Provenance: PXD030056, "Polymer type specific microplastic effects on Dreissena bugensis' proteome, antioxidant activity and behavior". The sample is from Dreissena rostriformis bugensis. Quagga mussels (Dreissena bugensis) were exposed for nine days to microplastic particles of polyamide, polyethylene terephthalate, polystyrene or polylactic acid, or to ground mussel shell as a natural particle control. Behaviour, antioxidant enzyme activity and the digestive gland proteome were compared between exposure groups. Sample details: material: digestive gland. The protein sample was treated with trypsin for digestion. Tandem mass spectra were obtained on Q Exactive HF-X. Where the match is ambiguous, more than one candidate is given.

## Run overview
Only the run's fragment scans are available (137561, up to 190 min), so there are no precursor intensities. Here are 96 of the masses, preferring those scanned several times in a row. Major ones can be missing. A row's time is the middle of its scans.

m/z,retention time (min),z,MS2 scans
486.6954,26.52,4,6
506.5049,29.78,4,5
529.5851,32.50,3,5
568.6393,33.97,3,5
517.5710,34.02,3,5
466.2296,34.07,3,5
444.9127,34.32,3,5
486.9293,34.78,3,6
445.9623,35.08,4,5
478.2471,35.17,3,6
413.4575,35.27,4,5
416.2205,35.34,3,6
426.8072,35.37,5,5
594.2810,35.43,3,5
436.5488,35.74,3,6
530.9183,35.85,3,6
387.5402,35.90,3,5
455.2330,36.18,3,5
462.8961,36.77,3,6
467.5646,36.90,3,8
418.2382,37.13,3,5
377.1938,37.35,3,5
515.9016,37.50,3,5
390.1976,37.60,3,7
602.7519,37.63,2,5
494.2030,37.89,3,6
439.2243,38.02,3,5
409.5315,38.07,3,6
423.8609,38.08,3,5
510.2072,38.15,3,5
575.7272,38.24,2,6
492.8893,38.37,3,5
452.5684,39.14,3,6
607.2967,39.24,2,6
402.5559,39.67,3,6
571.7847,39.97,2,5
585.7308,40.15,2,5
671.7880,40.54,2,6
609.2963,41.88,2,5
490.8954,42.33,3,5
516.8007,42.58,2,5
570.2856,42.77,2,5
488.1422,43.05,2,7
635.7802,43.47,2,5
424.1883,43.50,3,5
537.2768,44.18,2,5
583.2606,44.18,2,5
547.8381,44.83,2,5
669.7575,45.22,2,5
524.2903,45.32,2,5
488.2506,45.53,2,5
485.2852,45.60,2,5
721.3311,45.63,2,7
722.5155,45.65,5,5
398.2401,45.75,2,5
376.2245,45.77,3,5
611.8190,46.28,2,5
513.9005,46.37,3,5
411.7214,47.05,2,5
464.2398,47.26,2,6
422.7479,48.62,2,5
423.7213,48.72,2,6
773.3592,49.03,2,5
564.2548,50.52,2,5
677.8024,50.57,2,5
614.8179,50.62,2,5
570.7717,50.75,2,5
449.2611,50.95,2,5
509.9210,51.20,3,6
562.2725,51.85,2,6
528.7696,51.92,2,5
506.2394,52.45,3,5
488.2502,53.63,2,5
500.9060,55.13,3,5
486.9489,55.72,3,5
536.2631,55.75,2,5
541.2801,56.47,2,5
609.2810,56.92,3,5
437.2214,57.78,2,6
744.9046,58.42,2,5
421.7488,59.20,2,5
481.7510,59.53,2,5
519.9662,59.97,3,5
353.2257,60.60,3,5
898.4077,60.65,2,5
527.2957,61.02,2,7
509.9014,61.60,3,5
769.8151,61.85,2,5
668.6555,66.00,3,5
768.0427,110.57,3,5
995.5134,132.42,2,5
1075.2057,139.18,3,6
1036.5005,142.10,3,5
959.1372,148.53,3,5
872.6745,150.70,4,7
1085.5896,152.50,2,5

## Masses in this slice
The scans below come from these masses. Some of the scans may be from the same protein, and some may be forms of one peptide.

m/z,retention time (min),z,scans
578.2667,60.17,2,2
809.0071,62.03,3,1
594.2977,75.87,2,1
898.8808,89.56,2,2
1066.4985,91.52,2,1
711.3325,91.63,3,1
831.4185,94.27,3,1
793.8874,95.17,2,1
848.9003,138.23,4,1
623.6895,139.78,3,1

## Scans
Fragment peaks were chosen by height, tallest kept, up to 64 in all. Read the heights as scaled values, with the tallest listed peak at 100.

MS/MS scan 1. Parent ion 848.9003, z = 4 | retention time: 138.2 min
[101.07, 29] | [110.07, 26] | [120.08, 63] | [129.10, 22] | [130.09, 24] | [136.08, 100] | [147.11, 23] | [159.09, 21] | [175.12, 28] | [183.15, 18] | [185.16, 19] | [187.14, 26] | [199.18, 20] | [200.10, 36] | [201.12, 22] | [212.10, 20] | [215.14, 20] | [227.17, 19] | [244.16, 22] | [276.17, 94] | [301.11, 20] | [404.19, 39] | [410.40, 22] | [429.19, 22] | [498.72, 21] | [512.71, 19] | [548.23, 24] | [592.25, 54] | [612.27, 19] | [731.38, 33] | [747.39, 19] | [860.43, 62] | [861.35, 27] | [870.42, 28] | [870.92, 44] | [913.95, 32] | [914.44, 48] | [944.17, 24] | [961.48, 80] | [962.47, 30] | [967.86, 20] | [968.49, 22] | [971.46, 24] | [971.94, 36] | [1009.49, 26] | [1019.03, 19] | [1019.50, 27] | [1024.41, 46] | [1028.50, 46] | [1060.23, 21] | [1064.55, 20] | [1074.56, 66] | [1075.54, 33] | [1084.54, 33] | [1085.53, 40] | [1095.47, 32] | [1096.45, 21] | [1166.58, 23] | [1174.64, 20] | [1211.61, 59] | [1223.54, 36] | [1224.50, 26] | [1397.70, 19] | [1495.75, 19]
Best hit: SFHGYPDGYAQLIDSPNMWHITPMQIDTR picked at isotope +2
Match probability: 0.55
Other possibilities: SFHGYPDGYAQLIDSPN(deam)MWHITPMQIDTR picked at isotope +1 (0.40)
A deamidated peptide is hard to tell from a heavier isotope of the unmodified one.
Explained peaks (best match):
* 101.07 = Imm-Q
* 110.07 = Imm-H
* 120.08 = Imm-F
* 136.08 = Imm-Y
* 159.09 = Imm-W
* 175.12 = y(1)
* 187.14 = internal IT-CO
* 199.18 = internal LI-CO
* 200.10 = internal AQ
* 212.10 = internal PN
* 215.14 = internal IT
* 227.17 = internal LI
* 276.17 = y(2)
* 429.19 = b(4)
* 512.71 = b(9)²⁺
* 548.23 = b(10)²⁺
* 592.25 = b(5)
* 860.43 = y(7)
* 861.35 = b(8)
* 870.42 = y(14)²⁺
* 870.92 = y(14)²⁺ isotope
* 913.95 = y(15)²⁺
* 961.48 = y(8)
* 971.46 = y(16)²⁺
* 1019.50 = y(17)-NH3²⁺
* 1024.41 = b(9)
* 1074.56 = y(9)
* 1075.54 = y(18)-H2O²⁺
* 1084.54 = y(18)²⁺
* 1095.47 = b(10)
* 1211.61 = y(10)
* 1397.70 = y(11)

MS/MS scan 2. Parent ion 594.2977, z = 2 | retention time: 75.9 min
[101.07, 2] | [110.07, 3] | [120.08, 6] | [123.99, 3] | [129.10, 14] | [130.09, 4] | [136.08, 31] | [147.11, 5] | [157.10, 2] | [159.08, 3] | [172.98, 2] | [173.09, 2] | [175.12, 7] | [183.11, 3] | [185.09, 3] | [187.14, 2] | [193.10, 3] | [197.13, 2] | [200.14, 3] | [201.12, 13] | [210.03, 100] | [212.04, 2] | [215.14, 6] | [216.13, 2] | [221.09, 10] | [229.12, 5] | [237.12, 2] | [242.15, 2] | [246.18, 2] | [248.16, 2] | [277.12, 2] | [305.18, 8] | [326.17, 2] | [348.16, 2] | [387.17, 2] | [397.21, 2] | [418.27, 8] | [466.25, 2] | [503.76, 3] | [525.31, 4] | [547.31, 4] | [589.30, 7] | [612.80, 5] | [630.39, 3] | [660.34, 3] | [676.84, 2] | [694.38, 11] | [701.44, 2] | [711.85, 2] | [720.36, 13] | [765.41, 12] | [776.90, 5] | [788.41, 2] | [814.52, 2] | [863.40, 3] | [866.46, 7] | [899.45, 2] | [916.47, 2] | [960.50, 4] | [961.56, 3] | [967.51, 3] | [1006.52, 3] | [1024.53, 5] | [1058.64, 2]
Best hit: YGTTAFE(me)VGTK
Match probability: 0.40
Explained peaks:
* 120.08 = Imm-F
* 129.10 = y(1)-H2O
* 130.09 = y(1)-NH3
* 136.08 = Imm-Y
* 147.11 = y(1)
* 193.10 = a(2)
* 221.09 = b(2)
* 248.16 = y(2)
* 305.18 = y(3)
* 503.76 = y(10)-H2O²⁺
* 547.31 = y(5)
* 694.38 = y(6)
* 765.41 = y(7)
* 866.46 = y(8)
* 967.51 = y(9)
* 1006.52 = y(10)-H2O
* 1024.53 = y(10)

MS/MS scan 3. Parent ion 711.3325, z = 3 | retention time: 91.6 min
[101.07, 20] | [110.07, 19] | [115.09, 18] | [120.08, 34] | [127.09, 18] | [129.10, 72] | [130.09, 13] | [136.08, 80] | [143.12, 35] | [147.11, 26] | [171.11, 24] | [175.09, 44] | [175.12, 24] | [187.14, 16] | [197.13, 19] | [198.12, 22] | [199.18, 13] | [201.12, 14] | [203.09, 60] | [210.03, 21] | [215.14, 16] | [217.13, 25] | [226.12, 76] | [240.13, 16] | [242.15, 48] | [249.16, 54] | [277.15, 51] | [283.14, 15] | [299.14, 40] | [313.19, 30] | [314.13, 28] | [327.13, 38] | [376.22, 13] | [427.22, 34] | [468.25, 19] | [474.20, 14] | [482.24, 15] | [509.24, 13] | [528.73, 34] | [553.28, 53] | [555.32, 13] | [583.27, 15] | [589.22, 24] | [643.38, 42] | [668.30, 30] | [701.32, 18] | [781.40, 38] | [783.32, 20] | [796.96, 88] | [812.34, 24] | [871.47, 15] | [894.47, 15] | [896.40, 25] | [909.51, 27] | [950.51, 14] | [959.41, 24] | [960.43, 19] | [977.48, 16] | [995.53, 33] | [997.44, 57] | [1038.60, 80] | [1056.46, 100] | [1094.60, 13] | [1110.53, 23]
Best hit: YLVASGSNQGVPFNDDYASK
Match probability: 0.90
Explained peaks:
* 101.07 = Imm-Q
* 120.08 = Imm-F
* 129.10 = y(1)-H2O
* 130.09 = y(1)-NH3
* 136.08 = Imm-Y
* 147.11 = y(1)
* 249.16 = a(2)
* 277.15 = b(2)
* 376.22 = b(3)
* 468.25 = y(4)
* 474.20 = internal PFND
* 528.73 = y(9)²⁺
* 583.27 = y(5)
* 589.22 = internal PFNDD
* 812.34 = y(7)
* 959.41 = y(8)
* 960.43 = b(10)-NH3
* 977.48 = b(10)
* 1056.46 = y(9)

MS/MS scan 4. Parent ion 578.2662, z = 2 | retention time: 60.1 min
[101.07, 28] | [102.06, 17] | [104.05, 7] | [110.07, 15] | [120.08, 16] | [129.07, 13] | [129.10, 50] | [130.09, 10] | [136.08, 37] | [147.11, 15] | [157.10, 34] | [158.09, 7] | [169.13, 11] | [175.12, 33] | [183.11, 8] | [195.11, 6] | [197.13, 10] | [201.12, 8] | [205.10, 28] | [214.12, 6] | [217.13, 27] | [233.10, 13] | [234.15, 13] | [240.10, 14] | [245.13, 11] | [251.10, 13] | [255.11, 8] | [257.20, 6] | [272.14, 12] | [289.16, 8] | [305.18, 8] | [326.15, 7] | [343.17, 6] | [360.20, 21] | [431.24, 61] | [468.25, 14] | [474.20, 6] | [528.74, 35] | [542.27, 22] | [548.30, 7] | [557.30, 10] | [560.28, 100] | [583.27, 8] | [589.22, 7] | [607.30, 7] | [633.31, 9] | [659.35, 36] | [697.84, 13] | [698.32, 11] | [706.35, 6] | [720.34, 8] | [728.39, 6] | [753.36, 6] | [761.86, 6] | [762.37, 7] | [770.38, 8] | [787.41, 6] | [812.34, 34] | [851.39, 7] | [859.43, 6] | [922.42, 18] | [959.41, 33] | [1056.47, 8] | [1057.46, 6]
Relative to scan 3, this peptide measures about 976.46 Da lighter. The peaks in common include that scan's y(1), y(4), y(5), y(7), y(8), y(9) and y(9)²⁺.
Best hit: VPFNDDYASK
Match probability: 0.99
Explained peaks:
* 120.08 = Imm-F
* 129.10 = y(1)-H2O
* 130.09 = y(1)-NH3
* 136.08 = Imm-Y
* 147.11 = y(1)
* 169.13 = a(2)
* 197.13 = b(2)
* 234.15 = y(2)
* 305.18 = y(3)
* 468.25 = y(4)
* 528.74 = y(9)²⁺
* 583.27 = y(5)
* 812.34 = y(7)
* 959.41 = y(8)
* 1056.47 = y(9)

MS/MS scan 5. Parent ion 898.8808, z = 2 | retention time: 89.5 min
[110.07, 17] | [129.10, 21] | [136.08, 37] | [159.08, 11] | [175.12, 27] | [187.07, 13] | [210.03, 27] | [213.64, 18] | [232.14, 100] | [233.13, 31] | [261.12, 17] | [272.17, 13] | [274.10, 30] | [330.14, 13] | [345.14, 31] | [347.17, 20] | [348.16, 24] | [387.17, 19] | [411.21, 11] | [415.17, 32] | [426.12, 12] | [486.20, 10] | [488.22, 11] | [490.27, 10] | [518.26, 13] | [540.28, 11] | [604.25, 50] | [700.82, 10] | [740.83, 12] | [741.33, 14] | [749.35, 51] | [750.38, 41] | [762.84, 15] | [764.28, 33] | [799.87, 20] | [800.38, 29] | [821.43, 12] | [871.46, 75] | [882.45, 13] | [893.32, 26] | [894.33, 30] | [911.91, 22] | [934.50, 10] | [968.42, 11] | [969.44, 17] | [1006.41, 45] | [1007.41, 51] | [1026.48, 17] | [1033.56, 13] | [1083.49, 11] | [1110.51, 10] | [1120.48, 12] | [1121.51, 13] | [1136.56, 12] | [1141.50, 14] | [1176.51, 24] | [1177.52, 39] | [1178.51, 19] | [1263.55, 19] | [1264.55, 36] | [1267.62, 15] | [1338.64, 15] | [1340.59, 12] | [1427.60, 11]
Best hit: EGSPYSGILEC(cam)PC(cam)N(deam)GR
Match probability: 0.99
Explained peaks:
* 136.08 = Imm-Y
* 159.08 = a(2)
* 175.12 = y(1)
* 187.07 = b(2)
* 232.14 = y(2)
* 274.10 = b(3)
* 330.14 = y(3)-NH3
* 347.17 = y(3)
* 348.16 = internal SPY
* 518.26 = internal PYSGI
* 604.25 = y(5)
* 764.28 = y(6)
* 893.32 = y(7)
* 1006.41 = y(8)
* 1007.41 = y(8) isotope
* 1176.51 = y(10)
* 1263.55 = y(11)

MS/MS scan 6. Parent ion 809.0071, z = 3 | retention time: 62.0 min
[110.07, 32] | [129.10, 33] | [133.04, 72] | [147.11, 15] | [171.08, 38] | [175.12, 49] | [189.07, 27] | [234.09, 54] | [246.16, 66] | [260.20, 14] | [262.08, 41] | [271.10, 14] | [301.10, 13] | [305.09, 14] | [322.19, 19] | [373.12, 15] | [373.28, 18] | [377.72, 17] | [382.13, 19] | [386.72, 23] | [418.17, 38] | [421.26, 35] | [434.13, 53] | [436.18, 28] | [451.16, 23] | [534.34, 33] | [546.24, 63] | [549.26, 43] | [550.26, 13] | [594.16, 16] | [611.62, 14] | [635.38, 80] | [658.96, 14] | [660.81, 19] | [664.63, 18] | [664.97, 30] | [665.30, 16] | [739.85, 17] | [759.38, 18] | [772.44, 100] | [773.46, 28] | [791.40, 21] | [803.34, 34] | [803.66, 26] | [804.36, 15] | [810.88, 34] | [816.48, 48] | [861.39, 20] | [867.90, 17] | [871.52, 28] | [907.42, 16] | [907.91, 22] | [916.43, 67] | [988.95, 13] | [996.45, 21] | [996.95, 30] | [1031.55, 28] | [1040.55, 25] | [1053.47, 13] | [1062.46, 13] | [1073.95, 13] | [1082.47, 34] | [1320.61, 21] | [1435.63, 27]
Best hit: no reliable match

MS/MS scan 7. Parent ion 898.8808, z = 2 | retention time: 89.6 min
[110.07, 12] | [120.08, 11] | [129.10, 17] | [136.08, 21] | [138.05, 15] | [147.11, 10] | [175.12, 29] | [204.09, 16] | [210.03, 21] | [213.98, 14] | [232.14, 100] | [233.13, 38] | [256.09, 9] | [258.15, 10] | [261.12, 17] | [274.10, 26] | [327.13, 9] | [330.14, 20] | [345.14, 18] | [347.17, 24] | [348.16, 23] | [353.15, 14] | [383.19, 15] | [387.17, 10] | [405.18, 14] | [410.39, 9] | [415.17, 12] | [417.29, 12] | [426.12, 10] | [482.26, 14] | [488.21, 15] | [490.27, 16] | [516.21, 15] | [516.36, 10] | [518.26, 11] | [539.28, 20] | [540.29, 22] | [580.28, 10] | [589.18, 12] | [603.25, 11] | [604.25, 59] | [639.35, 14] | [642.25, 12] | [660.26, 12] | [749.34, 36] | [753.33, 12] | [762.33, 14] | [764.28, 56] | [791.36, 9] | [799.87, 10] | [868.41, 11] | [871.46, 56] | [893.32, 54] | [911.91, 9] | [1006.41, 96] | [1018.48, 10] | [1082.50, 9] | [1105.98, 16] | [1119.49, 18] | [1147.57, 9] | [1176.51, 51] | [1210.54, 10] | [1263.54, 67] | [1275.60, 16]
The same precursor as scan 5 and at about the same time. Shared peaks include scan 5's y(2), y(3), y(5), y(6), y(7), y(8), y(10) and y(11).
Best hit: EGSPYSGILEC(cam)PC(cam)N(deam)GR
Match probability: 0.99
Explained peaks:
* 136.08 = Imm-Y
* 175.12 = y(1)
* 232.14 = y(2)
* 233.13 = internal PY-CO
* 256.09 = b(3)-H2O
* 258.15 = internal SGI
* 261.12 = internal PY
* 274.10 = b(3)
* 330.14 = y(3)-NH3
* 347.17 = y(3)
* 348.16 = internal SPY
* 353.15 = b(4)-H2O
* 405.18 = internal GSPY
* 516.21 = b(5)-H2O
* 518.26 = internal PYSGI
* 603.25 = b(6)-H2O
* 604.25 = y(5)
* 660.26 = b(7)-H2O
* 753.33 = y(13)-H2O²⁺
* 762.33 = y(13)²⁺
* 764.28 = y(6)
* 791.36 = b(8)
* 893.32 = y(7)
* 1006.41 = y(8)
* 1119.49 = y(9)
* 1176.51 = y(10)
* 1263.54 = y(11)

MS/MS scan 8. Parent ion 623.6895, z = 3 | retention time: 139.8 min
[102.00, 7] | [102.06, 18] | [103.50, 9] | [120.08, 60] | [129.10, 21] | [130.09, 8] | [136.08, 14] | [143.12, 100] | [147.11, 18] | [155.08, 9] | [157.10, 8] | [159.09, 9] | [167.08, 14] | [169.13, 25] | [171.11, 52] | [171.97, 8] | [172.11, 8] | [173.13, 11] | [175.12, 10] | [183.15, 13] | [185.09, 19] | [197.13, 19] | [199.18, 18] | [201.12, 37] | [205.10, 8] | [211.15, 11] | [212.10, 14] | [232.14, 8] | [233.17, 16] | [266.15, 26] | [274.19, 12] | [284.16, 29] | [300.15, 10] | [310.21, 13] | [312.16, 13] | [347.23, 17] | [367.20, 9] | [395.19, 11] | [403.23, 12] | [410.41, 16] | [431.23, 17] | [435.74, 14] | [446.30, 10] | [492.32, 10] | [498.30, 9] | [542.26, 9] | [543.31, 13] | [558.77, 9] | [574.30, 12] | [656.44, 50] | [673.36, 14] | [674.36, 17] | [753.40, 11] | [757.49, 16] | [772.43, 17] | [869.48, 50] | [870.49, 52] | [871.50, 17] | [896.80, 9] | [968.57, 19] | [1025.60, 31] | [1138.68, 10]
Best hit: GLQ(deam)PSVFLGPNTPLVSIK picked at isotope +1
Match probability: 0.90
Explained peaks:
* 120.08 = Imm-F
* 129.10 = y(1)-H2O
* 130.09 = y(1)-NH3
* 143.12 = a(2)
* 147.11 = y(1)
* 171.11 = b(2)
* 266.15 = internal PSV-H2O
* 284.16 = internal PSV
* 300.15 = b(3)
* 310.21 = internal PLV
* 347.23 = y(3)
* 431.23 = internal PSVF
* 446.30 = y(4)
* 656.44 = y(6)
* 757.49 = y(7)
* 968.57 = y(9)
* 1025.60 = y(10)
* 1138.68 = y(11)

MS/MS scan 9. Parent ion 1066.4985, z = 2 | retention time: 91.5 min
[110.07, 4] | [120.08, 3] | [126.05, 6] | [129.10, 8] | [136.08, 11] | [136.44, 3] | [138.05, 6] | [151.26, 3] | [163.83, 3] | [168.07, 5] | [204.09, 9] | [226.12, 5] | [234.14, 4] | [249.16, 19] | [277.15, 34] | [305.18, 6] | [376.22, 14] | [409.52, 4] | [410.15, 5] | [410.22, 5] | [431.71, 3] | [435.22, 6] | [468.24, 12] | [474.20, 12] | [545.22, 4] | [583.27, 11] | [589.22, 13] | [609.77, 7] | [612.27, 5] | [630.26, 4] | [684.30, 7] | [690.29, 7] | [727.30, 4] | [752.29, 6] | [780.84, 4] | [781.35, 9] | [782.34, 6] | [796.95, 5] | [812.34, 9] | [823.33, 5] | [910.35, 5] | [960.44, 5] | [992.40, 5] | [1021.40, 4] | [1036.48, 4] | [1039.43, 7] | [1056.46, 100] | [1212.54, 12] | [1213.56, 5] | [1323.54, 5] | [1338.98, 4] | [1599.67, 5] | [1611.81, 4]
The same neutral mass as scan 3, in a different charge state and at about the same time. Shared peaks include scan 3's b(2), b(3), y(4), y(5), y(7) and y(9).
Best hit: YLVASGSNQGVPFNDDYASK
Match probability: 0.90
Explained peaks:
* 120.08 = Imm-F
* 129.10 = y(1)-H2O
* 136.08 = Imm-Y
* 234.14 = y(2)
* 249.16 = a(2)
* 277.15 = b(2)
* 305.18 = y(3)
* 376.22 = b(3)
* 468.24 = y(4)
* 474.20 = internal PFND
* 583.27 = y(5)
* 589.22 = internal PFNDD
* 812.34 = y(7)
* 960.44 = b(10)-NH3
* 1039.43 = y(9)-NH3
* 1056.46 = y(9)
* 1212.54 = y(11)

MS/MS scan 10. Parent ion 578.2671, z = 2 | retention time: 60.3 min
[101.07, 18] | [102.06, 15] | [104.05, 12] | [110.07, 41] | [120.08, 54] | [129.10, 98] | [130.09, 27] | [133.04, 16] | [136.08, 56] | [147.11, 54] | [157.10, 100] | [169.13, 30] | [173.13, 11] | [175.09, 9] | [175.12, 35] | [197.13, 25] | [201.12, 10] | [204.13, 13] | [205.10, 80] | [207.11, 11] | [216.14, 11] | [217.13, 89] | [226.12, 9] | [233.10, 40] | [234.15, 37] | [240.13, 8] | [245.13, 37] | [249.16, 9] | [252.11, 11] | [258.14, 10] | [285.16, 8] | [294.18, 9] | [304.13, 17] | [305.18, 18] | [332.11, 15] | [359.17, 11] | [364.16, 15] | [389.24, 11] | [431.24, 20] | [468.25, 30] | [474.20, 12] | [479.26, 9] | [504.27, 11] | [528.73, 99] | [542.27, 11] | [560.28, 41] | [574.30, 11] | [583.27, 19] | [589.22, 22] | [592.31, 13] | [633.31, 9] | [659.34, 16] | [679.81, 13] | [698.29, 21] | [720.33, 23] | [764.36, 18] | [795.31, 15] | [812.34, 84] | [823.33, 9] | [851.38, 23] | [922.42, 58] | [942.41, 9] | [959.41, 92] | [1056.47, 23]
Same precursor as scan 4 and at about the same time. The peaks in common include scan 4's y(2), y(3), y(4), y(5), y(7), y(8), y(9) and y(9)²⁺.
Best hit: VPFNDDYASK
Match probability: 0.99
Explained peaks:
* 120.08 = Imm-F
* 129.10 = y(1)-H2O
* 130.09 = y(1)-NH3
* 136.08 = Imm-Y
* 147.11 = y(1)
* 169.13 = a(2)
* 197.13 = b(2)
* 216.14 = y(2)-H2O
* 234.15 = y(2)
* 305.18 = y(3)
* 359.17 = internal PFN
* 468.25 = y(4)
* 474.20 = internal PFND
* 528.73 = y(9)²⁺
* 583.27 = y(5)
* 589.22 = internal PFNDD
* 698.29 = y(6)
* 812.34 = y(7)
* 959.41 = y(8)
* 1056.47 = y(9)

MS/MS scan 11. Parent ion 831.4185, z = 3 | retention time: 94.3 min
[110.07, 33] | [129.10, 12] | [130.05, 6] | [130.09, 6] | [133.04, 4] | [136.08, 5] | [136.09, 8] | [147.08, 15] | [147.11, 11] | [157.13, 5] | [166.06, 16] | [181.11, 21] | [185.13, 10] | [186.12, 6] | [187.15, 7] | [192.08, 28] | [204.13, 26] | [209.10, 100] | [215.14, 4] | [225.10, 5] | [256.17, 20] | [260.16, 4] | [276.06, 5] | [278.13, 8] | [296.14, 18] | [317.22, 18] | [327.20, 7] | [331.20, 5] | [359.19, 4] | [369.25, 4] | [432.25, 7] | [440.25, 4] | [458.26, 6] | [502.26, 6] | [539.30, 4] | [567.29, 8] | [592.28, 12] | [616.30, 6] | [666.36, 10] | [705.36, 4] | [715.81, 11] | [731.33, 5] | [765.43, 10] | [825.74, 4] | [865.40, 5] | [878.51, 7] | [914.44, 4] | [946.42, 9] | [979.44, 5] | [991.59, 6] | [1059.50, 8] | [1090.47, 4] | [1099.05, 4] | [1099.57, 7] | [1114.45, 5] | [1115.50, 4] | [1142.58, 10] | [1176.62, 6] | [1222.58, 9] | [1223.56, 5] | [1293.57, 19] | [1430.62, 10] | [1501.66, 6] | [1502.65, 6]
Best hit: no reliable match

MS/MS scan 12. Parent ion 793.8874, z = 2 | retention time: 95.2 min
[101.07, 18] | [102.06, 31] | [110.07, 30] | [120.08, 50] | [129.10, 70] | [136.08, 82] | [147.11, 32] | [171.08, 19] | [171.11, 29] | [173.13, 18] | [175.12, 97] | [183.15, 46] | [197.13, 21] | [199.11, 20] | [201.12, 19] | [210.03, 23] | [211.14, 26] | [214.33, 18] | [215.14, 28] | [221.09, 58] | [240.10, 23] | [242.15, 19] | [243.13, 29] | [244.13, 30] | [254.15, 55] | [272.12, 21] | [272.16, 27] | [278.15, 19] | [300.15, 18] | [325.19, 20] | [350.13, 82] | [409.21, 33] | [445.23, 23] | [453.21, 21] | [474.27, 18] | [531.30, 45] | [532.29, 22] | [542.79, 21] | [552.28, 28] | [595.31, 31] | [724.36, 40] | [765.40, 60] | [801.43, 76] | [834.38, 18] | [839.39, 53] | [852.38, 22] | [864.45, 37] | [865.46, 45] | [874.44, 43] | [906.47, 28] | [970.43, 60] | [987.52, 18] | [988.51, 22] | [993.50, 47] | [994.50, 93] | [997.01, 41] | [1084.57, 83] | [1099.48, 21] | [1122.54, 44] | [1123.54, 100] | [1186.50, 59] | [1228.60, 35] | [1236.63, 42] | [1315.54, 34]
Best hit: YGELEEVNVVYDR picked at isotope +2
Match probability: 0.99
Explained peaks:
* 102.06 = Imm-E
* 136.08 = Imm-Y
* 175.12 = y(1)
* 221.09 = b(2)
* 300.15 = internal GEL
* 350.13 = b(3)
* 453.21 = y(3)
* 552.28 = y(4)
* 765.40 = y(6)
* 864.45 = y(7)
* 865.46 = y(7) isotope
* 993.50 = y(8)
* 994.50 = y(8) isotope
* 1122.54 = y(9)
* 1123.54 = y(9) isotope

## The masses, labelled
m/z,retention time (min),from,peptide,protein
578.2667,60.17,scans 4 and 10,VPFNDDYASK,Uncharacterized protein (A0A9D4HWH5)
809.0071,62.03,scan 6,unassigned,-
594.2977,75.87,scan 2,YGTTAFE(me)VGTK (only a guess),"Uncharacterized protein (A0A9D4HWH5), if the peptide is right"
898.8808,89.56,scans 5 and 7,EGSPYSGILEC(cam)PC(cam)N(deam)GR,Uncharacterized protein (A0A9D4HWH5)
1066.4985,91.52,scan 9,YLVASGSNQGVPFNDDYASK,Uncharacterized protein (A0A9D4HWH5)
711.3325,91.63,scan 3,YLVASGSNQGVPFNDDYASK,Uncharacterized protein (A0A9D4HWH5)
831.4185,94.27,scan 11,unassigned,-
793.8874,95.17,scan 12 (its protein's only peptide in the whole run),YGELEEVNVVYDR picked at isotope +2,RRM domain-containing protein (A0A9D4C505) (rests on one peptide)
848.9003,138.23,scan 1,SFHGYPDGYAQLIDSPNMWHITPMQIDTR picked at isotope +2 (uncertain),Uncharacterized protein (A0A9D4HWH5)
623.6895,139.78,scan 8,GLQ(deam)PSVFLGPNTPLVSIK picked at isotope +1,Uncharacterized protein (A0A9D4HWH5)

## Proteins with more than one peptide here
- Scans 1, 3, 4, 5, 7, 8, 9 and 10: 5 peptides of Uncharacterized protein (DPMN_044458, A0A9D4HWH5, Dreissena polymorpha). These scans cover residues 33-52, 195-223, 259-274 and 753-770 of its 793 residues. Scan 2 may belong here too.